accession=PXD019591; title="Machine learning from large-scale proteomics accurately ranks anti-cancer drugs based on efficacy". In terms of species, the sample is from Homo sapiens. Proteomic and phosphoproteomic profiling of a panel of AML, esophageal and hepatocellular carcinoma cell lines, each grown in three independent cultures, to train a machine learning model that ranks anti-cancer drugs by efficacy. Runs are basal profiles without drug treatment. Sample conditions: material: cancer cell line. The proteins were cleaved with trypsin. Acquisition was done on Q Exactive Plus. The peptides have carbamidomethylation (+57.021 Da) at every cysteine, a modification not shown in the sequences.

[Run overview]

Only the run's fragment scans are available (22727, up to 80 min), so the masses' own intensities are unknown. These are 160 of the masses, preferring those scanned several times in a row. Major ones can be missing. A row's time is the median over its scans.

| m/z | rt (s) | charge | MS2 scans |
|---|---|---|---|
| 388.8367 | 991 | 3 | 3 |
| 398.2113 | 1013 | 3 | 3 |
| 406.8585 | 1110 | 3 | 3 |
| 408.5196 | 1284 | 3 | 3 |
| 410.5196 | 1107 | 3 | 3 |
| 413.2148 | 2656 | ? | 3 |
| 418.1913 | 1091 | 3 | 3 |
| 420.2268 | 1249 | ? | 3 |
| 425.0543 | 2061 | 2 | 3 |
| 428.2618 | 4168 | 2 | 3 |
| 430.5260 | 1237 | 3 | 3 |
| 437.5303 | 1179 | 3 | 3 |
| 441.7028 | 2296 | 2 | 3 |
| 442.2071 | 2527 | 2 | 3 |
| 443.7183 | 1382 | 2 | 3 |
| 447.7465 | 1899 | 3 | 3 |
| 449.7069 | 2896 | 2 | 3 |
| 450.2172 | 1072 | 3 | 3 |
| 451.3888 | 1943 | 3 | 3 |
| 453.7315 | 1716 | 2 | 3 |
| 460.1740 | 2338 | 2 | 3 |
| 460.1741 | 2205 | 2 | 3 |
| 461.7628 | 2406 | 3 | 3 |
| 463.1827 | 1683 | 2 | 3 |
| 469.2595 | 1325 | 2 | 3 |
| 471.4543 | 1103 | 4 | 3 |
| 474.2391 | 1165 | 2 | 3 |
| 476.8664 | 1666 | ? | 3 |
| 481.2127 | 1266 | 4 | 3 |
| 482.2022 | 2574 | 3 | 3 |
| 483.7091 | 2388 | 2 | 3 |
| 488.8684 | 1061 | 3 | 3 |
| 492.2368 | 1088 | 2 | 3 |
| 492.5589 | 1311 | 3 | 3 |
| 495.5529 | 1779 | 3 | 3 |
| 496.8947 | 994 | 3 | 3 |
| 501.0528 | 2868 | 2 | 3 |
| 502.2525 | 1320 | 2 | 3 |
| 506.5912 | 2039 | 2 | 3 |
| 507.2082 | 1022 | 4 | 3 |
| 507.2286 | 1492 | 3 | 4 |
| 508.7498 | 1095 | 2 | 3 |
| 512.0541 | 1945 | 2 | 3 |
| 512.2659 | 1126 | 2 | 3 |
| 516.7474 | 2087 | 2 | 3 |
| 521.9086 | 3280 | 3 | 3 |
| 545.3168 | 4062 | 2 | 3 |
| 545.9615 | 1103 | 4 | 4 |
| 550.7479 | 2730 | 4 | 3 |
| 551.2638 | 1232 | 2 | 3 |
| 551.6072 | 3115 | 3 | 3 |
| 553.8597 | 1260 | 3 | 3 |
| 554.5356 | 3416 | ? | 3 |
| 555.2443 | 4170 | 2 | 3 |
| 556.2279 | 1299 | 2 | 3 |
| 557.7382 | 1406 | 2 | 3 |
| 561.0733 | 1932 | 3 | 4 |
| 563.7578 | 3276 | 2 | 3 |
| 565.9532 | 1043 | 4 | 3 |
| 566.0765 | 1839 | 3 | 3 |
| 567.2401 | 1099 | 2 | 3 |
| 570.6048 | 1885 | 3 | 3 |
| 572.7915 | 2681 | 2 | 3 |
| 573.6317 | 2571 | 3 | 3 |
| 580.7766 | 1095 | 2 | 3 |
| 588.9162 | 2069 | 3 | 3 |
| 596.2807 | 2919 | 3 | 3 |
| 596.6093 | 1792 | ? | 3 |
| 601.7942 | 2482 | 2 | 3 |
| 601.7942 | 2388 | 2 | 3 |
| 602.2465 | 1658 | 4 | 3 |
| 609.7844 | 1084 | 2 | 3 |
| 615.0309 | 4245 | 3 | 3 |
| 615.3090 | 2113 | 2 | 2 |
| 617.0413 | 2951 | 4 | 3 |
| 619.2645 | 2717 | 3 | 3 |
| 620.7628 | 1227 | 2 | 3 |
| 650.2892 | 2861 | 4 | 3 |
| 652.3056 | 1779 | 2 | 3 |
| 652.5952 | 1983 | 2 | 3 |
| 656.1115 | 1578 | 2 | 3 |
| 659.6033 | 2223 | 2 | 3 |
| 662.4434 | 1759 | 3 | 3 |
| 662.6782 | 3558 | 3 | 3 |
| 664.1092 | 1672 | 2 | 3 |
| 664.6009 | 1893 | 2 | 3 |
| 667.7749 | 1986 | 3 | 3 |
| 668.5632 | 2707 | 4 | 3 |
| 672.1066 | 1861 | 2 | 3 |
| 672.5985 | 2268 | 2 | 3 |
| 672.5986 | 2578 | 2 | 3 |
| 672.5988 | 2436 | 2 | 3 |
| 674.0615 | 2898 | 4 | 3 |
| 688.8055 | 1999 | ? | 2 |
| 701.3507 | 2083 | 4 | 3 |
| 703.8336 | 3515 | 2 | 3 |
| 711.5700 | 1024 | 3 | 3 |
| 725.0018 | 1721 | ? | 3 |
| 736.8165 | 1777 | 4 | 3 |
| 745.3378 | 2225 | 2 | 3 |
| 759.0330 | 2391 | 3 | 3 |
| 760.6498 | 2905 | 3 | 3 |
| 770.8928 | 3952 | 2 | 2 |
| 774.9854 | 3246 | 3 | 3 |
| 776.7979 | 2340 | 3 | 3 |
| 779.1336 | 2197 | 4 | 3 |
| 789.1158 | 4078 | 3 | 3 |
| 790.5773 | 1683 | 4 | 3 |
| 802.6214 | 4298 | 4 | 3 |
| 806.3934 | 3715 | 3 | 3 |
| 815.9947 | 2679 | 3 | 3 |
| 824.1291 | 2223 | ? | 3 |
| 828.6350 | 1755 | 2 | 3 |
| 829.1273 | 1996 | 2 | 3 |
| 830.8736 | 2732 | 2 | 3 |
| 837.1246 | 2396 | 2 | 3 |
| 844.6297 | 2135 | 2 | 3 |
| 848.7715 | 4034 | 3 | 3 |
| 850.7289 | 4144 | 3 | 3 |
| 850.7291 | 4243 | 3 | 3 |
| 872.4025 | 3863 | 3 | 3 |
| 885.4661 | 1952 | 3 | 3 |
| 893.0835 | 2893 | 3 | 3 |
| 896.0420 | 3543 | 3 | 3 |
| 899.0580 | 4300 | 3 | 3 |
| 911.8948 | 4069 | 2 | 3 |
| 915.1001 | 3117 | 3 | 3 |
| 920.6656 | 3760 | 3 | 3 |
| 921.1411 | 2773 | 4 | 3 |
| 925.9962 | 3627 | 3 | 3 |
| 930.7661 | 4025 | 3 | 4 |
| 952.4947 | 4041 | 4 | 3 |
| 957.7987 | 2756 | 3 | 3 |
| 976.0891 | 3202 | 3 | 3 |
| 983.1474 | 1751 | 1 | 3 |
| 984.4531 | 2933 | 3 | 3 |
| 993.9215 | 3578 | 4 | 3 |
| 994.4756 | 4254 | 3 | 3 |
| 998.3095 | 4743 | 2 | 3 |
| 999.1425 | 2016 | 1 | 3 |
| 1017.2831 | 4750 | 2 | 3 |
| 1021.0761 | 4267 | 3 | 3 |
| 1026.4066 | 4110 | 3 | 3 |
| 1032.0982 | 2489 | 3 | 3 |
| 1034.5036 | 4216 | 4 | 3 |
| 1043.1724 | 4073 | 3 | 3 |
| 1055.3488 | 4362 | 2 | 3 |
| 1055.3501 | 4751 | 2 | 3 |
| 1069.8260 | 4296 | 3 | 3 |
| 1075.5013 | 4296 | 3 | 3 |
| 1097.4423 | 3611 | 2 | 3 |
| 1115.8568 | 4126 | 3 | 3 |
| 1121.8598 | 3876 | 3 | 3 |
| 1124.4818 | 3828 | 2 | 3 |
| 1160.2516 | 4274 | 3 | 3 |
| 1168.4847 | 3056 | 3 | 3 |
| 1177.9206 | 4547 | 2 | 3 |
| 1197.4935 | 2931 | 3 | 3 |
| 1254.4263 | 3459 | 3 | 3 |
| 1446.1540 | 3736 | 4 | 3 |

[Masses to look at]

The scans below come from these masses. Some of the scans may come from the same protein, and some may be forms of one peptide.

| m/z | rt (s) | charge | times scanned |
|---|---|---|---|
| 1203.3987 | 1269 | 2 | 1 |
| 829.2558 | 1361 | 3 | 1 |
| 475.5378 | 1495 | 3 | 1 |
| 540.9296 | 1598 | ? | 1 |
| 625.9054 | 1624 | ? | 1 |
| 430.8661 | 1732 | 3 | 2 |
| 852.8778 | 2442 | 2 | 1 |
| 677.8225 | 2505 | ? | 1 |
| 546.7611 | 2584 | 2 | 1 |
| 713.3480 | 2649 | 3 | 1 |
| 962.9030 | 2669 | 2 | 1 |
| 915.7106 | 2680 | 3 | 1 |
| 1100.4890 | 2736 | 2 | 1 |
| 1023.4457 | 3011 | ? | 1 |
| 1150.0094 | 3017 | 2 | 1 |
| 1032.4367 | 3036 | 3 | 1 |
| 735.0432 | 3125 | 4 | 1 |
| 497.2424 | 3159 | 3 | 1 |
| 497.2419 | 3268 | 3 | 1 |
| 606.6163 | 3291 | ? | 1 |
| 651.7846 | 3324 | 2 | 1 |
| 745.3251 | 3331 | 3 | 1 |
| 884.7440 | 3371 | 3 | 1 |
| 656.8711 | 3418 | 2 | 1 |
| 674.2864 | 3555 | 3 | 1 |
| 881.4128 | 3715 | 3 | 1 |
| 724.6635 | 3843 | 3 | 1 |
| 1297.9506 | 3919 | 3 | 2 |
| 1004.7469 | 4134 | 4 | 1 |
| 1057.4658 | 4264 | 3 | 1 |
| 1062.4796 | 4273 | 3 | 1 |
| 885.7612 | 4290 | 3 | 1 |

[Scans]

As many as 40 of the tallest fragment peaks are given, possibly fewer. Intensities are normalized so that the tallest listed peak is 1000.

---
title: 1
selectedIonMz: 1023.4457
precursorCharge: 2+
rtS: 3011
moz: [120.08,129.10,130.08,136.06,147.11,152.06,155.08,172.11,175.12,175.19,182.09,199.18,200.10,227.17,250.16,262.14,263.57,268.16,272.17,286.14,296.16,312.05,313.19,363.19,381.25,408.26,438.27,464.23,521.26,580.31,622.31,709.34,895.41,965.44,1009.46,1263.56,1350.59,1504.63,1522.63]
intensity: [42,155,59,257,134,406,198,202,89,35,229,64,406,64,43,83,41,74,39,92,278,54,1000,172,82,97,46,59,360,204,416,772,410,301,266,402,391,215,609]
What it could be:
1. QALLGDSGS(ph)QNWSTGTTDK (confidence 95%)
Protein: Syntaxin-6 (STX6, O43752)
Ions assigned: [(129.10, "y1-H2O+"), (130.08, "y1-NH3+"), (147.11, "y1+"), (172.11, "a2+"), (182.09, "b2-H2O+"), (199.18, "int. LL-CO"), (200.10, "b2+"), (227.17, "int. LL"), (262.14, "y2+"), (286.14, "int. LGD"), (296.16, "b3-NH3+"), (313.19, "b3+"), (363.19, "y3+"), (408.26, "b4-H2O+"), (464.23, "y4+"), (521.26, "y5+"), (580.31, "b6-H2O+"), (622.31, "y6+"), (709.34, "y7+"), (895.41, "y8+"), (1009.46, "y9+"), (1263.56, "y12-H3PO4+"), (1350.59, "y13-H3PO4+"), (1522.63, "y15-H3PO4+")]

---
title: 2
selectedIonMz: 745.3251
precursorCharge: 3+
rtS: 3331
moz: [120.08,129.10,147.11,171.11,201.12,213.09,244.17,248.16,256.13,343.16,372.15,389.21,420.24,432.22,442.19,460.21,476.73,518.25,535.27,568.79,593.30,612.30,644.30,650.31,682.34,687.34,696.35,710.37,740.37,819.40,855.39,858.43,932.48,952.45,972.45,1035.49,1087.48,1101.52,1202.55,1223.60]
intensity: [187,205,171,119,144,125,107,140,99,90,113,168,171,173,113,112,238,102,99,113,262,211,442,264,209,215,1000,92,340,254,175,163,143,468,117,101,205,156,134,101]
What it could be:
1. IGGDAATTVNNST(ph)PDFGFGGQK (confidence 85%)
Protein: Far upstream element-binding protein 2 (KHSRP, Q92945)
Ions assigned: [(120.08, "immonium F"), (129.10, "y1-H2O+"), (147.11, "y1+"), (171.11, "b2+"), (343.16, "b4+"), (389.21, "y4+"), (476.73, "y9++"), (518.25, "y10-H3PO4++"), (593.30, "y6+"), (740.37, "y7+"), (855.39, "y8+"), (952.45, "y9+"), (1035.49, "y10-H3PO4+"), (1101.52, "b12+")]

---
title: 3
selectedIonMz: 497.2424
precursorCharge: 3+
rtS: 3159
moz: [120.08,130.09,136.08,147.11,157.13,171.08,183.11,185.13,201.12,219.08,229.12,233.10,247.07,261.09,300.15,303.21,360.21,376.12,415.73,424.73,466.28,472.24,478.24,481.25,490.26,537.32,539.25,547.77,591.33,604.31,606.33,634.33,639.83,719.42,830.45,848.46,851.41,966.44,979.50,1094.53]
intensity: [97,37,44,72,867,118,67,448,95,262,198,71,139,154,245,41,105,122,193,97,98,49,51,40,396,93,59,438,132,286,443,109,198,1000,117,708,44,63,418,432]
What it could be:
1. LALDMEIS(ph)AYRK (confidence 99%)
Protein: Lamin-B1 (LMNB1, P20700)
Ions assigned: [(130.09, "y1-NH3+"), (136.08, "immonium Y"), (147.11, "y1+"), (157.13, "a2+"), (185.13, "b2+"), (201.12, "int. LD-CO"), (219.08, "int. DM-CO"), (229.12, "int. LD"), (233.10, "int. ME-CO"), (247.07, "int. DM"), (261.09, "int. ME"), (300.15, "int. ALD"), (303.21, "y2+"), (360.21, "y6-H3PO4++"), (376.12, "int. DME"), (424.73, "y7-H3PO4++"), (466.28, "y3+"), (490.26, "y8-H3PO4++"), (537.32, "y4+"), (539.25, "y8++"), (547.77, "y9-H3PO4++"), (604.31, "y10-H3PO4++"), (606.33, "y5-H3PO4+"), (639.83, "y11-H3PO4++"), (719.42, "y6-H3PO4+"), (848.46, "y7-H3PO4+"), (979.50, "y8-H3PO4+"), (1094.53, "y9-H3PO4+")]

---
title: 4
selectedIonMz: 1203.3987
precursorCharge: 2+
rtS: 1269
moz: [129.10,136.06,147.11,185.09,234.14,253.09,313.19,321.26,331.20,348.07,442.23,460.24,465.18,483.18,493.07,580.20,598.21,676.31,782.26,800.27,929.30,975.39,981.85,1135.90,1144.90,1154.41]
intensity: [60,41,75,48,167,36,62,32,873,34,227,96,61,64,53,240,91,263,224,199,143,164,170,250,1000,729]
What it could be:
1. ESEHDSDESSDDDS(ph)DSEEPSK (confidence 75%)
2. ESEHDSDES(ph)SDDDSDSEEPSK (confidence 10%)
3. ESEHDSDESS(ph)DDDSDSEEPSK (confidence 10%)
The peaks do not settle the modification site.
Protein: Receptor-type tyrosine-protein phosphatase C (PTPRC, P08575)
Ions assigned under the best match: [(129.10, "y1-H2O+"), (147.11, "y1+"), (185.09, "int. PS"), (234.14, "y2+"), (253.09, "int. HD"), (313.19, "y3-H2O+"), (331.20, "y3+"), (442.23, "y4-H2O+"), (460.24, "y4+"), (465.18, "b4-H2O+"), (483.18, "b4+"), (580.20, "b5-H2O+"), (598.21, "b5+"), (676.31, "y6+"), (782.26, "b7-H2O+"), (800.27, "b7+"), (929.30, "b8+"), (975.39, "y9-H3PO4+"), (981.85, "y18-H3PO4++"), (1154.41, "precursor-H3PO4++")]

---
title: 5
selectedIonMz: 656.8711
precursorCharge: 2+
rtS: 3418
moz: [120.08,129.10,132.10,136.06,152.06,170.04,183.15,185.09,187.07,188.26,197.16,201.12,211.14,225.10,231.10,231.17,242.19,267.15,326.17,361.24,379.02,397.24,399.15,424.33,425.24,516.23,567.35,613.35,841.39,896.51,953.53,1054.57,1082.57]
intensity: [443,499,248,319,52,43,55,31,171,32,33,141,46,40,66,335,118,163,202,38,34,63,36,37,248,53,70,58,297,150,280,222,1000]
What it could be:
1. KLPIDVTEGEVI (confidence 99%)
Protein: Polypyrimidine tract-binding protein 1 (PTBP1, P26599)
Ions assigned: [(132.10, "y1+"), (231.17, "y2+"), (242.19, "b2+"), (326.17, "int. PID"), (425.24, "int. PIDV"), (567.35, "b5+"), (896.51, "b8+"), (953.53, "b9+"), (1054.57, "a10+"), (1082.57, "b10+")]

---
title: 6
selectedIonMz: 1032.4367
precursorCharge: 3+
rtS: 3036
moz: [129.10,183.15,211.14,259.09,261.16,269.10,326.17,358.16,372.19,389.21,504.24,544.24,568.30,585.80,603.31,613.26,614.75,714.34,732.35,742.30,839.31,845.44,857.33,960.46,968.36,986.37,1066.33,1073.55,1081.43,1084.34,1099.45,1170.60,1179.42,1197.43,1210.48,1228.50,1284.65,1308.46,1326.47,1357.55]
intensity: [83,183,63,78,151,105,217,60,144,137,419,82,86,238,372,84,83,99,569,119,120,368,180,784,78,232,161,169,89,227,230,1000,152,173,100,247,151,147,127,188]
What it could be:
1. EREES(ph)EDELEEANGNNPIDIEVDQNK (confidence 99%)
Protein: REST corepressor 1 (RCOR1, Q9UKL0)
Ions assigned: [(129.10, "y1-H2O+"), (183.15, "int. PI-CO"), (211.14, "int. PI"), (259.09, "int. EE"), (261.16, "y2+"), (326.17, "int. PID"), (358.16, "int. DEL"), (372.19, "y3-NH3+"), (389.21, "y3+"), (504.24, "y4+"), (544.24, "b4+"), (568.30, "int. PIDIE"), (585.80, "y10++"), (603.31, "y5+"), (613.26, "b5-H3PO4+"), (614.75, "b10-H3PO4++"), (714.34, "y6-H2O+"), (732.35, "y6+"), (742.30, "b6-H3PO4+"), (845.44, "y7+"), (857.33, "b7-H3PO4+"), (960.46, "y8+"), (986.37, "b8-H3PO4+"), (1066.33, "b8-H2O+"), (1073.55, "y9+"), (1084.34, "b8+"), (1099.45, "b9-H3PO4+"), (1170.60, "y10+"), (1179.42, "b9-H2O+"), (1197.43, "b9+"), (1228.50, "b10-H3PO4+"), (1284.65, "y11+"), (1308.46, "b10-H2O+"), (1326.47, "b10+"), (1357.55, "b11-H3PO4+")]

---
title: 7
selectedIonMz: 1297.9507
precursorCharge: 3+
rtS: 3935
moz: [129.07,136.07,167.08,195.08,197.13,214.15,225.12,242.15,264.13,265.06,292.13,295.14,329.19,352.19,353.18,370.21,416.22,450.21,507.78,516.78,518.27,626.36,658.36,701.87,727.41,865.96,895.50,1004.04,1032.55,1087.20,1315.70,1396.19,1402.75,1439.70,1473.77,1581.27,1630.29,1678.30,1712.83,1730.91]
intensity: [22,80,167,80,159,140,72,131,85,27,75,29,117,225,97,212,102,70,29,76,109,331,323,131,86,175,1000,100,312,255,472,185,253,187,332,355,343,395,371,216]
What it could be:
1. QIQPS(ph)PPWSYDQSYQYLGSIASPSVHPATPISPGR (confidence 90%)
Protein: Runt-related transcription factor 1 (RUNX1, Q01196)
Ions assigned: [(136.07, "immonium Y"), (214.15, "a2+"), (225.12, "b2-NH3+"), (242.15, "b2+"), (264.13, "int. YQ-CO"), (265.06, "int. PS(ph)"), (292.13, "int. YQ"), (329.19, "y3+"), (352.19, "b3-H2O+"), (353.18, "b3-NH3+"), (370.21, "b3+"), (416.22, "y4+"), (507.78, "y10-H2O++"), (516.78, "y10++"), (518.27, "int. PSVHP"), (626.36, "y6+"), (658.36, "y13++"), (701.87, "y14++"), (727.41, "y7+"), (865.96, "y18++"), (895.50, "y9+"), (1004.04, "y20++"), (1032.55, "y10+"), (1315.70, "y13+"), (1396.19, "y26++"), (1402.75, "y14+"), (1439.70, "y27++"), (1473.77, "y15+"), (1581.27, "y29++"), (1712.83, "y32-H3PO4++"), (1730.91, "y18+")]

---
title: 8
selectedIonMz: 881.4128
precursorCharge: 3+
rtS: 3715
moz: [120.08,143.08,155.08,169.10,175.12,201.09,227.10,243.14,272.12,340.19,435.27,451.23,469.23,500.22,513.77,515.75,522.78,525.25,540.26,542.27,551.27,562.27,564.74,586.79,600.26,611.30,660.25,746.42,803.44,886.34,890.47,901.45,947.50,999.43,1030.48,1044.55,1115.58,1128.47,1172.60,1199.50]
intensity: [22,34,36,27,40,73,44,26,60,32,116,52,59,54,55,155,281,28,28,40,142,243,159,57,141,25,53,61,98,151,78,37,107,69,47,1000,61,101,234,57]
What it could be:
1. HQNS(ph)LPELEAAEAGAPGSGPVDLFR (confidence 99%)
Protein: Leukocyte receptor cluster member 1 (LENG1, Q96BZ8)
Ions assigned: [(120.08, "immonium F"), (143.08, "int. AA"), (155.08, "int. PG"), (169.10, "int. AP"), (175.12, "y1+"), (201.09, "int. EA"), (227.10, "int. PE"), (243.14, "int. EL"), (272.12, "int. EAA"), (340.19, "int. LPE"), (435.27, "y3+"), (451.23, "b8-H3PO4++"), (469.23, "int. PELE"), (500.22, "b8++"), (513.77, "y10-H2O++"), (515.75, "b9-H3PO4++"), (522.78, "y10++"), (540.26, "int. PELEA"), (551.27, "b10-H3PO4++"), (562.27, "b5-H3PO4+"), (564.74, "b9++"), (586.79, "b11-H3PO4++"), (600.26, "b10++"), (660.25, "b5+"), (746.42, "y6+"), (803.44, "y7+"), (886.34, "b7+"), (890.47, "y8+"), (901.45, "b8-H3PO4+"), (947.50, "y9+"), (999.43, "b8+"), (1030.48, "b9-H3PO4+"), (1044.55, "y10+"), (1115.58, "y11+"), (1128.47, "b9+"), (1172.60, "y12+"), (1199.50, "b10+")]

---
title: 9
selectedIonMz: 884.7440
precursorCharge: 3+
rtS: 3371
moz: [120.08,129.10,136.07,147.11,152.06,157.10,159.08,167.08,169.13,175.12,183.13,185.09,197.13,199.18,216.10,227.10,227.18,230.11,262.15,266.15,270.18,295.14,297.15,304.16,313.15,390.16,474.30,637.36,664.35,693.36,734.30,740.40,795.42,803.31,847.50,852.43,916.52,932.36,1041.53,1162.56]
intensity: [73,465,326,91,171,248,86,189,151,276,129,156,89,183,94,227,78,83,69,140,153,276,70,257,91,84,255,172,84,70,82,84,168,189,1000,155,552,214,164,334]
What it could be:
1. PSQCSEFIQQSSMKS(ph)PLYLVSR (confidence 90%)
Protein: Protein ELYS (AHCTF1, Q8WYP5)
Ions assigned: [(120.08, "immonium F"), (157.10, "a2+"), (167.08, "b2-H2O+"), (175.12, "y1+"), (185.09, "b2+"), (216.10, "int. SQ"), (262.15, "y2+"), (295.14, "b3-H2O+"), (313.15, "b3+"), (474.30, "y4+"), (637.36, "y5+"), (847.50, "y7+"), (916.52, "y8-H3PO4+"), (1041.53, "y18-H3PO4++")]

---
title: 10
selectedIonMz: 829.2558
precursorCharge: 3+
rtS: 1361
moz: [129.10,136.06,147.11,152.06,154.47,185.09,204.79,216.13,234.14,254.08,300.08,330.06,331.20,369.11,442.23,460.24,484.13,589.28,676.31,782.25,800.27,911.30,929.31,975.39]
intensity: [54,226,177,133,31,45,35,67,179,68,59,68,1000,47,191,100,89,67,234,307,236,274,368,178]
What it could be:
1. ESEHDSDESS(ph)DDDS(ph)DSEEPSK (confidence 60%)
2. ESEHDSDES(ph)SDDDS(ph)DSEEPSK (confidence 20%)
The peaks do not settle the modification site.
Protein: Receptor-type tyrosine-protein phosphatase C (PTPRC, P08575), if the peptide is right
Ions assigned under the best match: [(129.10, "y1-H2O+"), (147.11, "y1+"), (185.09, "int. PS"), (216.13, "y2-H2O+"), (234.14, "y2+"), (331.20, "y3+"), (442.23, "y4-H2O+"), (460.24, "y4+"), (589.28, "y5+"), (676.31, "y6+"), (782.25, "b7-H2O+"), (800.27, "b7+"), (911.30, "b8-H2O+"), (929.31, "b8+"), (975.39, "y9-H3PO4+")]

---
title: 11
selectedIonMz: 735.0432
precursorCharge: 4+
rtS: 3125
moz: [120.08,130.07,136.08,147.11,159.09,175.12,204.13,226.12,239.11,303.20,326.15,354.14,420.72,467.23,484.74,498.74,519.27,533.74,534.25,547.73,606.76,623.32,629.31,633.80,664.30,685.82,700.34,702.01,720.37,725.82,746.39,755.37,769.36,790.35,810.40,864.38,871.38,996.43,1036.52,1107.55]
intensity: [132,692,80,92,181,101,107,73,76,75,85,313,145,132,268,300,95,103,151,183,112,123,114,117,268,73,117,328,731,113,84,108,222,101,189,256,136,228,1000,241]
What it could be:
1. KNTFTAWS(ph)DEES(ph)DYEIDDRDVNK (confidence 25%)
2. KNTFT(ph)AWSDEES(ph)DYEIDDRDVNK (confidence 20%)
3. KNT(ph)FTAWSDEES(ph)DYEIDDRDVNK (confidence 10%)
The peaks do not settle the modification site.
Protein: La-related protein 1 (LARP1, Q6PKG0), if the peptide is right
Ions assigned under the best match: [(120.08, "immonium F"), (136.08, "immonium Y"), (147.11, "y1+"), (159.09, "immonium W"), (226.12, "b2-NH3+"), (633.80, "y10++"), (725.82, "y12-H3PO4++"), (746.39, "y6+"), (790.35, "y13-H3PO4++")]

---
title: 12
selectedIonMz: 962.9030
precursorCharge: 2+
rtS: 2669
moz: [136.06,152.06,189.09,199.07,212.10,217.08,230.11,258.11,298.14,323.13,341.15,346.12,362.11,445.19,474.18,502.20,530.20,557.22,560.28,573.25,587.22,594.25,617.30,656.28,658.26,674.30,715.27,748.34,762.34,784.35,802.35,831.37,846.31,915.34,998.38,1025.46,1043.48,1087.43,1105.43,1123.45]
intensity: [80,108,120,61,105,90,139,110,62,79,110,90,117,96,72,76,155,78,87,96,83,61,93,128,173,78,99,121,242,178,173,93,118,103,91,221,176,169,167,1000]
What it could be:
1. VSEEQTQPPS(ph)PAGAGMSTA (confidence 90%)
Protein: Gamma-interferon-inducible protein 16 (IFI16, Q16666)
Ions assigned: [(189.09, "int. ST"), (199.07, "int. SE-H2O"), (212.10, "int. QT-H2O"), (217.08, "int. SE"), (230.11, "int. QT"), (258.11, "int. EQ"), (298.14, "b3-H2O+"), (346.12, "int. SEE"), (362.11, "int. PPS(ph)"), (445.19, "b4+"), (474.18, "int. SEEQ"), (530.20, "int. PPS(ph)PA"), (573.25, "b5+"), (587.22, "int. PPS(ph)PAG"), (594.25, "y7+"), (656.28, "b6-H2O+"), (674.30, "b6+"), (762.34, "y9+"), (784.35, "b7-H2O+"), (802.35, "b7+"), (831.37, "y10-H3PO4+"), (1025.46, "y12-H3PO4+"), (1105.43, "y12-H2O+"), (1123.45, "y12+")]

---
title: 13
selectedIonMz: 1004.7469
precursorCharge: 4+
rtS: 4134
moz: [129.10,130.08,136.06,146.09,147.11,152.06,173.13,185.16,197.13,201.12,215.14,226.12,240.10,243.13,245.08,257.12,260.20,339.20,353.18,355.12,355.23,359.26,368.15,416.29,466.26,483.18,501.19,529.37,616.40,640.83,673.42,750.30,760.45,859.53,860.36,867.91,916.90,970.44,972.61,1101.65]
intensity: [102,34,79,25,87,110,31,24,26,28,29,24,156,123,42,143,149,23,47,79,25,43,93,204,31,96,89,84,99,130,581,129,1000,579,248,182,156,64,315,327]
What it could be:
1. ANS(ph)HFIEEQQAQQQLIVEQQDEQLELVSGSIGVLK (confidence 90%)
Protein: Syntaxin-6 (STX6, O43752)
Ions assigned: [(129.10, "y1-H2O+"), (130.08, "y1-NH3+"), (147.11, "y1+"), (173.13, "int. SI-CO"), (201.12, "int. SI"), (215.14, "int. IE-CO"), (243.13, "int. IE"), (245.08, "int. DE"), (257.12, "int. QQ"), (260.20, "y2+"), (355.23, "int. QLI"), (359.26, "y3+"), (416.29, "y4+"), (501.19, "int. EQQD"), (529.37, "y5+"), (616.40, "y6+"), (673.42, "y7+"), (750.30, "b6+"), (760.45, "y8+"), (859.53, "y9+"), (860.36, "b14++"), (867.91, "b15-H3PO4++"), (916.90, "b15++"), (972.61, "y10+"), (1101.65, "y11+")]

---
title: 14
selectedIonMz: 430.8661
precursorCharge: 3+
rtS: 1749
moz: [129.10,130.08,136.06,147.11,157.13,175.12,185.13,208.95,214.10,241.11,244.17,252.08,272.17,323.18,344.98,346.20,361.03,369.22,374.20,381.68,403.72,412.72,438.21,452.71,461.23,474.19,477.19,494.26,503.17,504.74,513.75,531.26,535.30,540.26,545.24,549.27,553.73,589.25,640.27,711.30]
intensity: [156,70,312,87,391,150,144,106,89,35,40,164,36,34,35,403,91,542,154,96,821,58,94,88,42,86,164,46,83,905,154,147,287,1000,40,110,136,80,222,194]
What it could be:
1. LASDDRPS(ph)PPR (confidence 99%)
Protein: RNA-binding protein 10 (RBM10, P98175)
Ions assigned: [(157.13, "a2+"), (175.12, "y1+"), (185.13, "b2+"), (244.17, "a3+"), (272.17, "y2+"), (346.20, "y6-H3PO4++"), (369.22, "y3+"), (403.72, "y7-H3PO4++"), (452.71, "y7++"), (474.19, "int. SDDR"), (504.74, "y9-H3PO4++"), (535.30, "y5-H3PO4+"), (540.26, "y10-H3PO4++"), (553.73, "y9++"), (589.25, "y10++")]

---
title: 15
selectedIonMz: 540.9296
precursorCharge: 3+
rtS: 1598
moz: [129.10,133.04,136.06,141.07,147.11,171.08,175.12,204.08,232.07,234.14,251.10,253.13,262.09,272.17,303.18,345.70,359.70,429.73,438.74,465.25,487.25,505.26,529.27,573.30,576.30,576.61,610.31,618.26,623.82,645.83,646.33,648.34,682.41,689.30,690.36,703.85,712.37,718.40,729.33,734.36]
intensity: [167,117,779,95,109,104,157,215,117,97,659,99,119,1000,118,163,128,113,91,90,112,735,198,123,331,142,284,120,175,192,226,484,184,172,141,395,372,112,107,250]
What it could be:
1. VQRPPS(ph)AASAAPSSSK (confidence 98%)
Protein: Nucleoporin NUP188 (NUP188, Q5SRE5)
Ions assigned: [(129.10, "y1-H2O+"), (147.11, "y1+"), (234.14, "y2+"), (253.13, "y5++"), (359.70, "b7-H3PO4++"), (438.74, "b9-H3PO4++"), (487.25, "y5-H2O+"), (505.26, "y5+"), (576.30, "y6+"), (648.34, "y14-H3PO4++"), (712.37, "y15-H3PO4++"), (718.40, "b7-H3PO4+"), (734.36, "y8+")]

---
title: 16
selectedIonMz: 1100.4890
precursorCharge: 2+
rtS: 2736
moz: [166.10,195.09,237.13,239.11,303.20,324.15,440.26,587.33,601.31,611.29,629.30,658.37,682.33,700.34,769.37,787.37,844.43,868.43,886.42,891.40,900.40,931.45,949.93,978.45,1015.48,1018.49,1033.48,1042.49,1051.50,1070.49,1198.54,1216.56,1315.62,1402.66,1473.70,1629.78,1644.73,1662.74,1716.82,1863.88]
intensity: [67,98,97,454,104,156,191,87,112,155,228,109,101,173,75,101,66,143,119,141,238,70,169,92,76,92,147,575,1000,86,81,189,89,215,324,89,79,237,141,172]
What it could be:
1. HTFSGVASVES(ph)SSGEAFHVGK (confidence 90%)
2. HTFSGVASVESS(ph)SGEAFHVGK (confidence 5%)
The peaks do not settle the modification site.
Protein: Alpha-2-HS-glycoprotein (AHSG, P12763, Bos taurus), a common contaminant
Ions assigned under the best match: [(237.13, "int. HV"), (239.11, "b2+"), (303.20, "y3+"), (440.26, "y4+"), (587.33, "y5+"), (601.31, "a6+"), (611.29, "b6-H2O+"), (629.30, "b6+"), (658.37, "y6+"), (682.33, "b7-H2O+"), (700.34, "b7+"), (769.37, "b8-H2O+"), (787.37, "b8+"), (844.43, "y8+"), (868.43, "b9-H2O+"), (900.40, "b18-H3PO4++"), (931.45, "y9+"), (949.93, "b19-H3PO4++"), (978.45, "b20-H3PO4++"), (1015.48, "b10+"), (1018.49, "y10+"), (1051.50, "precursor-H3PO4++"), (1216.56, "y12-H3PO4+"), (1315.62, "y13-H3PO4+"), (1402.66, "y14-H3PO4+"), (1473.70, "y15-H3PO4+"), (1629.78, "y17-H3PO4+"), (1662.74, "b17-H3PO4+"), (1716.82, "y18-H3PO4+"), (1863.88, "y19-H3PO4+")]

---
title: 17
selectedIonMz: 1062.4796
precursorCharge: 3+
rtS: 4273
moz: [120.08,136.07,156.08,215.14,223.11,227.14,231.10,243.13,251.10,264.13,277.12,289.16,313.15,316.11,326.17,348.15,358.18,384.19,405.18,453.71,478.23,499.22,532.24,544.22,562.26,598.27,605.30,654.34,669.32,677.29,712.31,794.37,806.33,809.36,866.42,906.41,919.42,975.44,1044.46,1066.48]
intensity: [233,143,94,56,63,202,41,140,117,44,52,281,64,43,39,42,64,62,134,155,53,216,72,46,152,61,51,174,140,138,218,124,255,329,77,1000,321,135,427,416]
What it could be:
1. SSSPGAGGGHS(ph)TSTSTSPATTLQRKSDGENSR (confidence 35%)
Ions assigned: [(358.18, "y3-H2O+"), (562.26, "y5+"), (677.29, "y6+")]

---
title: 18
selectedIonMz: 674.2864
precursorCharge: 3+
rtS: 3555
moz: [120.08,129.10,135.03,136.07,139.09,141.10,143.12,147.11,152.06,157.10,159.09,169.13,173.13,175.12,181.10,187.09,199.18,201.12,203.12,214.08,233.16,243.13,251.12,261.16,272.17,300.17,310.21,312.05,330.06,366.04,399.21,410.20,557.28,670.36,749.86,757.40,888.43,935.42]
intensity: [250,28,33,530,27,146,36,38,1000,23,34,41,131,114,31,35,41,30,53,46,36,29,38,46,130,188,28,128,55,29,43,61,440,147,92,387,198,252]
What it could be:
1. SGS(ph)LT(ph)PTESIMSLGTHSR (confidence 35%)
2. S(ph)GSLT(ph)PTESIMSLGTHSR (confidence 20%)
3. SGS(ph)LTPTES(ph)IMSLGTHSR (confidence 15%)
4. SGS(ph)LTPT(ph)ESIMSLGTHSR (confidence 5%)
The peaks do not settle the modification site.
Protein: Trafficking kinesin-binding protein 1 (TRAK1, Q9UPV9), if the peptide is right
Ions assigned under the best match: [(175.12, "y1+"), (214.08, "b3-H3PO4+"), (399.21, "y3+"), (557.28, "y5+"), (670.36, "y6+"), (749.86, "y14-H3PO4++"), (757.40, "y7+"), (888.43, "y8+")]

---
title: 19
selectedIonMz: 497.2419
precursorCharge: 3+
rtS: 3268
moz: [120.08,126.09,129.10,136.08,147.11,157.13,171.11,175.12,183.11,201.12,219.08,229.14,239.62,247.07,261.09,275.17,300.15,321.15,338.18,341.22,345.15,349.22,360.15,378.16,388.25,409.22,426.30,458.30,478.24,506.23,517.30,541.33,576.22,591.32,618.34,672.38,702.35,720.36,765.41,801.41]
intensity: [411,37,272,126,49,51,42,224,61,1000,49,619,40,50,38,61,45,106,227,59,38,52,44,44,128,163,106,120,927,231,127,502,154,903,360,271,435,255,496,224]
What it could be:
1. KLALDMEIS(ph)AYR (confidence 99%)
Protein: Lamin-B1 (LMNB1, P20700)
Ions assigned: [(136.08, "immonium Y"), (175.12, "y1+"), (219.08, "int. DM-CO"), (239.62, "y4-H3PO4++"), (247.07, "int. DM"), (261.09, "int. ME"), (300.15, "int. ALD"), (321.15, "y2-NH3+"), (338.18, "y2+"), (345.15, "y5++"), (409.22, "y3+"), (426.30, "b4+"), (478.24, "y4-H3PO4+"), (541.33, "b5+"), (576.22, "y4+"), (591.32, "y5-H3PO4+"), (672.38, "b6+"), (720.36, "y6-H3PO4+"), (801.41, "b7+")]

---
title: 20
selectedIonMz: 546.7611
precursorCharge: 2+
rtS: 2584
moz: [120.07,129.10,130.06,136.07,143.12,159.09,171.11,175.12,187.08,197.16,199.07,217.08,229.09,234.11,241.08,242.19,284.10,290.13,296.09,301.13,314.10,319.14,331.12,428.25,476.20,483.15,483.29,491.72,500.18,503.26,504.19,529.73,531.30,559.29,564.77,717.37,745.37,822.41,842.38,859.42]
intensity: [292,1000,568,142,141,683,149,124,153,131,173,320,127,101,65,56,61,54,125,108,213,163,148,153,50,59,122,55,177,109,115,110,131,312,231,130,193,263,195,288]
What it could be:
1. KLGEMWNNT (confidence 99%)
Protein: High mobility group protein B1 (HMGB1, P09429) (or a close relative)
Ions assigned: [(159.09, "immonium W"), (217.08, "y2-NH3+"), (234.11, "y2+"), (242.19, "b2+"), (331.12, "y3-NH3+"), (428.25, "b4+"), (504.19, "int. GEMW"), (531.30, "a5+"), (559.29, "b5+"), (717.37, "a6+"), (745.37, "b6+"), (842.38, "b7-NH3+"), (859.42, "b7+")]

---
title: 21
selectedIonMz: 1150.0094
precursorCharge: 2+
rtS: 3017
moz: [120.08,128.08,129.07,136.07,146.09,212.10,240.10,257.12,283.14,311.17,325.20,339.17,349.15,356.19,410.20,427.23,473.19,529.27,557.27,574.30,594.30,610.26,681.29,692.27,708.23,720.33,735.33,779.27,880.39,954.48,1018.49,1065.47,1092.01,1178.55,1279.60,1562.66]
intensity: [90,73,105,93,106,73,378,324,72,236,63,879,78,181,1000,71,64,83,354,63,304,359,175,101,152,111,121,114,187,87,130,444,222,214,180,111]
What it could be:
1. QQVAFYGQTLGQAQAHS(ph)QEQ (confidence 99%)
Protein: Far upstream element-binding protein 3 (FUBP3, Q96I24)
Ions assigned: [(120.08, "immonium F"), (129.07, "y1-H2O+"), (136.07, "immonium Y"), (240.10, "b2-NH3+"), (257.12, "b2+"), (339.17, "b3-NH3+"), (349.15, "int. YGQ"), (356.19, "b3+"), (410.20, "b4-NH3+"), (427.23, "b4+"), (473.19, "y4-H3PO4+"), (557.27, "b5-NH3+"), (574.30, "b5+"), (610.26, "y5-H3PO4+"), (681.29, "y6-H3PO4+"), (708.23, "y5+"), (720.33, "b6-NH3+"), (779.27, "y6+"), (880.39, "y8-H3PO4+"), (1065.47, "y10-H3PO4+"), (1178.55, "y11-H3PO4+"), (1279.60, "y12-H3PO4+"), (1562.66, "y14+")]

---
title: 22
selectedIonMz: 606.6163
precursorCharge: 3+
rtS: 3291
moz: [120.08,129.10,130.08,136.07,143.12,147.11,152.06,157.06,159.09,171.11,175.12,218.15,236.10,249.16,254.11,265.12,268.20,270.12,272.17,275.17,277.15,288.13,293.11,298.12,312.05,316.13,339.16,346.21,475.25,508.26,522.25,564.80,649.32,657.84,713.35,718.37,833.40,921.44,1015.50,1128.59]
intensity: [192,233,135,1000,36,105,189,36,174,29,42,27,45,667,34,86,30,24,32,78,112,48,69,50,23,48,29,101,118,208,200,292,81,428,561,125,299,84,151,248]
What it could be:
1. LYEWIS(ph)IDKDEAGAK (confidence 99%)
Protein: Phosphatidylinositol 3,4,5-trisphosphate 5-phosphatase 2 (INPPL1, O15357)
Ions assigned: [(129.10, "y1-H2O+"), (136.07, "immonium Y"), (147.11, "y1+"), (159.09, "immonium W"), (218.15, "y2+"), (249.16, "a2+"), (265.12, "int. YE-CO"), (275.17, "y3+"), (277.15, "b2+"), (288.13, "int. EW-CO"), (293.11, "int. YE"), (298.12, "int. EW-H2O"), (316.13, "int. EW"), (346.21, "y4+"), (475.25, "y5+"), (508.26, "y10-H3PO4++"), (564.80, "y11-H3PO4++"), (657.84, "y12-H3PO4++"), (718.37, "y7+"), (833.40, "y8+"), (1015.50, "y10-H3PO4+"), (1128.59, "y11-H3PO4+")]

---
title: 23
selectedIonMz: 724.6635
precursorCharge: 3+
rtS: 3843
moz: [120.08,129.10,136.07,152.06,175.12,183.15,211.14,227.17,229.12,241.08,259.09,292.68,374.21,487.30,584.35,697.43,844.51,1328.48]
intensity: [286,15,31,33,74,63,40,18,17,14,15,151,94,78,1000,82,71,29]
What it could be:
1. LLS(ph)SESEDEEEFIPLAQR (confidence 30%)
2. LLSS(ph)ESEDEEEFIPLAQR (confidence 30%)
3. LLSSES(ph)EDEEEFIPLAQR (confidence 30%)
The peaks do not settle the modification site.
Protein: Structure-specific endonuclease subunit EME1 (EME1, Q96AY2)
Ions assigned under the best match: [(120.08, "immonium F"), (175.12, "y1+"), (183.15, "int. IP-CO"), (211.14, "int. IP"), (227.17, "b2+"), (241.08, "int. EE-H2O"), (259.09, "int. EE"), (292.68, "y5++"), (374.21, "y3+"), (487.30, "y4+"), (584.35, "y5+"), (697.43, "y6+"), (844.51, "y7+"), (1328.48, "b11+")]

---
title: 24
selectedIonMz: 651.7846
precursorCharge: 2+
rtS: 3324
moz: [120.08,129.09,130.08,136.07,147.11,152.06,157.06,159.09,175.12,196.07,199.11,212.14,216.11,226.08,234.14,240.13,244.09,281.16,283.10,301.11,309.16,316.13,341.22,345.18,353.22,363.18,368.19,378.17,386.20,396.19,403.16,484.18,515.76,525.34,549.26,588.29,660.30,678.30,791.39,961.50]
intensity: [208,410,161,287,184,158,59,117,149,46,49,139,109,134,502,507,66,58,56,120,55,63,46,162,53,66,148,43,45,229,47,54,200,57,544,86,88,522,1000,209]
What it could be:
1. SSS(ph)GLLEWESK (confidence 50%)
2. SS(ph)SGLLEWESK (confidence 25%)
3. S(ph)SSGLLEWESK (confidence 20%)
The peaks do not settle the modification site.
Protein: Heterogeneous nuclear ribonucleoprotein L (HNRNPL, P14866)
Ions assigned under the best match: [(147.11, "y1+"), (157.06, "b2-H2O+"), (159.09, "immonium W"), (234.14, "y2+"), (244.09, "b3-H3PO4+"), (301.11, "b4-H3PO4+"), (316.13, "int. EW"), (345.18, "y3-H2O+"), (363.18, "y3+"), (403.16, "int. WES"), (515.76, "y9-H3PO4++"), (549.26, "y4+"), (660.30, "y5-H2O+"), (678.30, "y5+"), (791.39, "y6+"), (961.50, "y8+")]

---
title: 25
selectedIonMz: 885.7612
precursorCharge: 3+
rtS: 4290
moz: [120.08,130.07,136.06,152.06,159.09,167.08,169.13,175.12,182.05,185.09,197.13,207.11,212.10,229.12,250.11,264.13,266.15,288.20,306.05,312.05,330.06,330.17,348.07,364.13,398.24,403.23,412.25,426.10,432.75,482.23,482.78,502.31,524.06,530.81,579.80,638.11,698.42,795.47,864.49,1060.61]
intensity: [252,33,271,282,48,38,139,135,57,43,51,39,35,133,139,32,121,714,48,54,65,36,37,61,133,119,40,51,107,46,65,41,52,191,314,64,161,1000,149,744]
What it could be:
1. IDTTSSASWVAGSFSPVS(ph)PPVVDLR (confidence 90%)
Protein: Inhibitor of Bruton tyrosine kinase (IBTK, Q9P2D0)
Ions assigned: [(120.08, "immonium F"), (159.09, "immonium W"), (167.08, "int. SP-H2O"), (169.13, "int. PV-CO"), (175.12, "y1+"), (185.09, "int. SP"), (197.13, "int. PV"), (229.12, "b2+"), (288.20, "y2+"), (330.17, "b3+"), (364.13, "int. PVS(ph)"), (398.24, "y7++"), (403.23, "y3+"), (432.75, "y8-H3PO4++"), (530.81, "y10-H3PO4++"), (579.80, "y10++"), (698.42, "y6+"), (795.47, "y7+"), (864.49, "y8-H3PO4+"), (1060.61, "y10-H3PO4+")]

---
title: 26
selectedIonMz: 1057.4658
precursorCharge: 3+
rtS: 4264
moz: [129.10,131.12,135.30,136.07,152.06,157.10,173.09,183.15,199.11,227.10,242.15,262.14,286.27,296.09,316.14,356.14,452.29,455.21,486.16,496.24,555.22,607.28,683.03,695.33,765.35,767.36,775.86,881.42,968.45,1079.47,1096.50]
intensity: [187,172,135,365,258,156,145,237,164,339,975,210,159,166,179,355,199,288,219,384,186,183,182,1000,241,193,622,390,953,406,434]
What it could be:
1. LQPLPSCEVCAT(ph)PSPEEVQSWAQSFDK (confidence 40%)
2. LQPLPSCEVCATPS(ph)PEEVQSWAQSFDK (confidence 30%)
3. LQPLPS(ph)CEVCATPSPEEVQSWAQSFDK (confidence 15%)
The peaks do not settle the modification site.
Protein: Regulator of G-protein signaling 19 (RGS19, P49795)
Ions assigned under the best match: [(129.10, "y1-H2O+"), (199.11, "int. PE-CO"), (227.10, "int. PE"), (242.15, "b2+"), (262.14, "y2+"), (356.14, "int. PEE"), (452.29, "b4+"), (455.21, "int. PEEV"), (496.24, "y4+"), (607.28, "y5-NH3+"), (695.33, "y6+"), (767.36, "y13-NH3++"), (775.86, "y13++"), (881.42, "y7+"), (968.45, "y8+"), (1079.47, "y9-NH3+"), (1096.50, "y9+")]

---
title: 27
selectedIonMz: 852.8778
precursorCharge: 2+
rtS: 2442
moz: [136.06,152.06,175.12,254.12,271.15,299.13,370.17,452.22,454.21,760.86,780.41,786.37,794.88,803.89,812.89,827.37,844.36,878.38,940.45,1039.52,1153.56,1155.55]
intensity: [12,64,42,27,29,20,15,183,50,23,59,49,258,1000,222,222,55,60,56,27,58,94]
What it could be:
1. NRNS(ph)NVIPYDYNR (confidence 99%)
Protein: Receptor-type tyrosine-protein phosphatase C (PTPRC, P08575)
Ions assigned: [(175.12, "y1+"), (254.12, "b2-NH3+"), (271.15, "b2+"), (452.22, "y3+"), (454.21, "b4-H3PO4+"), (780.41, "b7-H3PO4+"), (803.89, "precursor-H3PO4++"), (827.37, "y6+"), (844.36, "precursor-NH3++"), (878.38, "b7+"), (940.45, "y7+"), (1039.52, "y8+"), (1153.56, "y9+"), (1155.55, "b10-H3PO4+")]

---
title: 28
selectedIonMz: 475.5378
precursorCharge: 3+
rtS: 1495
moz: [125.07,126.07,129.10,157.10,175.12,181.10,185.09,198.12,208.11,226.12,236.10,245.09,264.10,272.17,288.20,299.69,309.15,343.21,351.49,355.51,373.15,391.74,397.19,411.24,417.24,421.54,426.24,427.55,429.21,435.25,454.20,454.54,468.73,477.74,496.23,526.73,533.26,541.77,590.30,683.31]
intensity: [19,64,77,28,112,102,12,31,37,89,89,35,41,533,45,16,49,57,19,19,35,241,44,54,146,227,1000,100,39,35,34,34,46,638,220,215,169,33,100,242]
What it could be:
1. M(ox)PQPSSGRES(ph)PR (confidence 85%)
2. M(ox)PQPS(ph)SGRESPR (confidence 10%)
The peaks do not settle the modification site.
Protein: Isoform 2 of NADH dehydrogenase [ubiquinone] flavoprotein 3, mitochondrial (NDUFV3, P56181-2) (or a close relative)
Ions assigned under the best match: [(175.12, "y1+"), (181.10, "b2-CH4SO+"), (245.09, "b2+"), (272.17, "y2+"), (309.15, "b3-CH4SO+"), (351.49, "y9+++"), (373.15, "b3+"), (429.21, "y8-H3PO4++"), (454.20, "precursor-CH4SO+++"), (454.54, "precursor-CH4SO+++ isotope"), (477.74, "y9-H3PO4++"), (526.73, "y9++"), (541.77, "y10-H3PO4++"), (590.30, "y11-H3PO4++")]

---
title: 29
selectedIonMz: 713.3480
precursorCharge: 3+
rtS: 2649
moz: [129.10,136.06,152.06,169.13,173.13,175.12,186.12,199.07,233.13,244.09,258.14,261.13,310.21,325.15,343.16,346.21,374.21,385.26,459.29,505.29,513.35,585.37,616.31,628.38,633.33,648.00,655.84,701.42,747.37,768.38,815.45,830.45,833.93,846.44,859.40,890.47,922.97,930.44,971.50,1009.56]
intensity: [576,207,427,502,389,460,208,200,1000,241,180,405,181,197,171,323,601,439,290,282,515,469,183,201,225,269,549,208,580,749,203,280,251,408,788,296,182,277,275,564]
What it could be:
1. M(ox)ILIQDGS(ph)QNTNVDKPLR (confidence 45%)
2. M(ox)ILIQDGSQNT(ph)NVDKPLR (confidence 45%)
The peaks do not settle the modification site.
Protein: Far upstream element-binding protein 2 (KHSRP, Q92945)
Ions assigned under the best match: [(175.12, "y1+"), (233.13, "a2+"), (261.13, "b2+"), (310.21, "b3-CH4SO+"), (374.21, "b3+"), (385.26, "y3+"), (513.35, "y4+"), (628.38, "y5+"), (655.84, "y12-H3PO4++"), (833.93, "y15-H3PO4++"), (890.47, "y16-H3PO4++"), (930.44, "y16-H2O++")]

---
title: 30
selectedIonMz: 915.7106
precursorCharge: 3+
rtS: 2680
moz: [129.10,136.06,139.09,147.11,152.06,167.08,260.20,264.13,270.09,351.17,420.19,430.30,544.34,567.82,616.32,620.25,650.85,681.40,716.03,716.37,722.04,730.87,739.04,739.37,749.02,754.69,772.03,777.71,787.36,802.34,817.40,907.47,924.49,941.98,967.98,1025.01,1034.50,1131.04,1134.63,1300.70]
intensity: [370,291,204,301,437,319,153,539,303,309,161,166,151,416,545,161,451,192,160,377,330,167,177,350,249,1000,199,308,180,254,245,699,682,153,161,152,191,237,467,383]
What it could be:
1. MSS(ph)PPSS(ph)PQKCPS(ph)PINEHNGLIK (confidence 50%)
2. MS(ph)SPPSS(ph)PQKCPS(ph)PINEHNGLIK (confidence 15%)
3. MSS(ph)PPS(ph)SPQKCPS(ph)PINEHNGLIK (confidence 10%)
4. MS(ph)S(ph)PPSSPQKCPS(ph)PINEHNGLIK (confidence 5%)
The peaks do not settle the modification site.
Protein: Fibronectin type-III domain-containing protein 3A (FNDC3A, Q9Y2H6), if the peptide is right
Ions assigned under the best match: [(129.10, "y1-H2O+"), (147.11, "y1+"), (260.20, "y2+"), (430.30, "y4+"), (544.34, "y5+"), (567.82, "y10++"), (650.85, "y12-H3PO4++"), (681.40, "y6+"), (730.87, "y13-H3PO4++"), (787.36, "y20+++"), (907.47, "y8-NH3+"), (924.49, "y8+"), (1034.50, "y18-H3PO4++"), (1134.63, "y10+"), (1300.70, "y12-H3PO4+")]

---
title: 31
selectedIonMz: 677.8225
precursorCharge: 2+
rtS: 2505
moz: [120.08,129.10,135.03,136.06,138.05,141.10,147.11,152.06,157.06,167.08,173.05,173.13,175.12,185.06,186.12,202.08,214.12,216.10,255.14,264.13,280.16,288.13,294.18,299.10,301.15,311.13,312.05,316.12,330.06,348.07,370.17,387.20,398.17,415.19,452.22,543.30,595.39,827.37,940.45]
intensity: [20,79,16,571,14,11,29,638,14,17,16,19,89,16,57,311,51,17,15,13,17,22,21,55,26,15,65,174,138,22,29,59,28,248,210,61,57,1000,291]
Against scan 27, the neutral mass is about 350.11 Da lighter. The peaks in common include scan 27's y1+, y3+, y6+ and y7+.
What it could be:
1. NSNVIPYDYNR (confidence 99%)
Protein: Receptor-type tyrosine-protein phosphatase C (PTPRC, P08575)
Ions assigned: [(175.12, "y1+"), (185.06, "b2-NH3+"), (186.12, "int. NV-CO"), (202.08, "b2+"), (214.12, "int. NV"), (288.13, "a3+"), (299.10, "b3-NH3+"), (301.15, "int. SNV"), (316.12, "b3+"), (387.20, "a4+"), (398.17, "b4-NH3+"), (415.19, "b4+"), (452.22, "y3+"), (827.37, "y6+"), (940.45, "y7+")]

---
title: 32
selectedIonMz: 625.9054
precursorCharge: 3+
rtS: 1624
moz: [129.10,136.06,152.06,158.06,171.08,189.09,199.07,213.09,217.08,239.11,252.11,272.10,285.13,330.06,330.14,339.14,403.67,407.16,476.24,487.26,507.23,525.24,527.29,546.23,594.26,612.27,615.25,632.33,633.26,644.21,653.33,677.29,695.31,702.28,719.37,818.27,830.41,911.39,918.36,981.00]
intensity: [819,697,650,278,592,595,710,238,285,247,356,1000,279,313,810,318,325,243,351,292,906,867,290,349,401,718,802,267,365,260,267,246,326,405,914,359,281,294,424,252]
What it could be:
1. GGHSSVSTESESSS(ph)FHSS (confidence 75%)
2. GGHSSVSTESESSSFHSS(ph) (confidence 5%)
3. GGHSSVSTESESSSFHS(ph)S (confidence 5%)
The peaks do not settle the modification site.
Protein: C-X-C chemokine receptor type 4 (CXCR4, P61073)
Ions assigned under the best match: [(252.11, "b3+"), (330.14, "y3+"), (339.14, "b4+"), (507.23, "b6-H2O+"), (525.24, "b6+"), (546.23, "y5-H3PO4+"), (594.26, "b7-H2O+"), (612.27, "b7+"), (633.26, "y6-H3PO4+"), (644.21, "y5+"), (695.31, "b8-H2O+"), (818.27, "y7+"), (911.39, "b10-H2O+")]

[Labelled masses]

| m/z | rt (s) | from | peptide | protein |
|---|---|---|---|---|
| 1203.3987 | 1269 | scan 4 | ESEHDSDESSDDDS(ph)DSEEPSK (site uncertain) | PTPRC |
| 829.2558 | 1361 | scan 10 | ESEHDSDESS(ph)DDDS(ph)DSEEPSK (uncertain) | PTPRC, if the peptide is right |
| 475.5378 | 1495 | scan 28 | M(ox)PQPSSGRES(ph)PR (site uncertain) | NDUFV3 (or a close relative) |
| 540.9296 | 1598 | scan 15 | VQRPPS(ph)AASAAPSSSK | NUP188 |
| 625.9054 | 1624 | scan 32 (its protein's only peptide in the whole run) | GGHSSVSTESESSS(ph)FHSS (site uncertain) | CXCR4 (rests on one peptide) |
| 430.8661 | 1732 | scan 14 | LASDDRPS(ph)PPR | RBM10 |
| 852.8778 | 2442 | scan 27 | NRNS(ph)NVIPYDYNR | PTPRC |
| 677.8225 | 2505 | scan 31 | NSNVIPYDYNR | PTPRC |
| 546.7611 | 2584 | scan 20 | KLGEMWNNT | HMGB1 (or a close relative) |
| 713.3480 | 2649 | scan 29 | M(ox)ILIQDGS(ph)QNTNVDKPLR (site uncertain) | KHSRP |
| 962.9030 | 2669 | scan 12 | VSEEQTQPPS(ph)PAGAGMSTA | IFI16 |
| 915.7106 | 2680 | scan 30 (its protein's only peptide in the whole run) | MSS(ph)PPSS(ph)PQKCPS(ph)PINEHNGLIK (only a guess) | FNDC3A, if the peptide is right (rests on one peptide) |
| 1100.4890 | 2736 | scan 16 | HTFSGVASVES(ph)SSGEAFHVGK (site uncertain) | AHSG of Bos taurus, a contaminant |
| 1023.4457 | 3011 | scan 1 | QALLGDSGS(ph)QNWSTGTTDK | STX6 |
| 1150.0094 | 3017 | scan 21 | QQVAFYGQTLGQAQAHS(ph)QEQ | FUBP3 |
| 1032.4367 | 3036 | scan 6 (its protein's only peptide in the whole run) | EREES(ph)EDELEEANGNNPIDIEVDQNK | RCOR1 (rests on one peptide) |
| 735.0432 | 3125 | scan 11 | KNTFTAWS(ph)DEES(ph)DYEIDDRDVNK (only a guess) | LARP1, if the peptide is right |
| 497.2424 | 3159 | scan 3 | LALDMEIS(ph)AYRK | LMNB1 |
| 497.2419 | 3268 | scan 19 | KLALDMEIS(ph)AYR | LMNB1 |
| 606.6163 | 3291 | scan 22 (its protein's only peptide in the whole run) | LYEWIS(ph)IDKDEAGAK | INPPL1 (rests on one peptide) |
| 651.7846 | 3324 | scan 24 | SSS(ph)GLLEWESK (site uncertain) | HNRNPL |
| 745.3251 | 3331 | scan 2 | IGGDAATTVNNST(ph)PDFGFGGQK | KHSRP |
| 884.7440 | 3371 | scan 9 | PSQCSEFIQQSSMKS(ph)PLYLVSR | AHCTF1 |
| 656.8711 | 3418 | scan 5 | KLPIDVTEGEVI | PTBP1 |
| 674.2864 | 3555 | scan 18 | SGS(ph)LT(ph)PTESIMSLGTHSR (only a guess) | TRAK1, if the peptide is right |
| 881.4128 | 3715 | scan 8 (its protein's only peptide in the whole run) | HQNS(ph)LPELEAAEAGAPGSGPVDLFR | LENG1 (rests on one peptide) |
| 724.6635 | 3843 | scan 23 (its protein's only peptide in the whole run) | LLS(ph)SESEDEEEFIPLAQR (site uncertain) | EME1 (rests on one peptide) |
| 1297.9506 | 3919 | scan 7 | QIQPS(ph)PPWSYDQSYQYLGSIASPSVHPATPISPGR | RUNX1 |
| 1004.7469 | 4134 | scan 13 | ANS(ph)HFIEEQQAQQQLIVEQQDEQLELVSGSIGVLK | STX6 |
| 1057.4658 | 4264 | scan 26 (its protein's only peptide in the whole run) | LQPLPSCEVCAT(ph)PSPEEVQSWAQSFDK (site uncertain) | RGS19 (rests on one peptide) |
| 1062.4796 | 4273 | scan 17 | SSSPGAGGGHS(ph)TSTSTSPATTLQRKSDGENSR (only a guess) | - |
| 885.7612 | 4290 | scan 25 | IDTTSSASWVAGSFSPVS(ph)PPVVDLR | IBTK |

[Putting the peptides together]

- Scans 1 and 13: 2 peptides of Syntaxin-6 (STX6, O43752). These scans cover residues 121-139 and 150-184 of its 255 residues.
- Scans 2 and 29: 2 peptides of Far upstream element-binding protein 2 (KHSRP, Q92945). These scans cover residues 88-109 and 267-284 of its 711 residues.
- Scans 3 and 19: 2 peptides of Lamin-B1 (LMNB1, P20700). These scans cover residues 367-379 of its 586 residues.
- Scans 4, 27 and 31: 3 peptides of Receptor-type tyrosine-protein phosphatase C (PTPRC, P08575). These scans cover residues 972-984 and 996-1016 of its 1306 residues. Scan 10 may belong here too.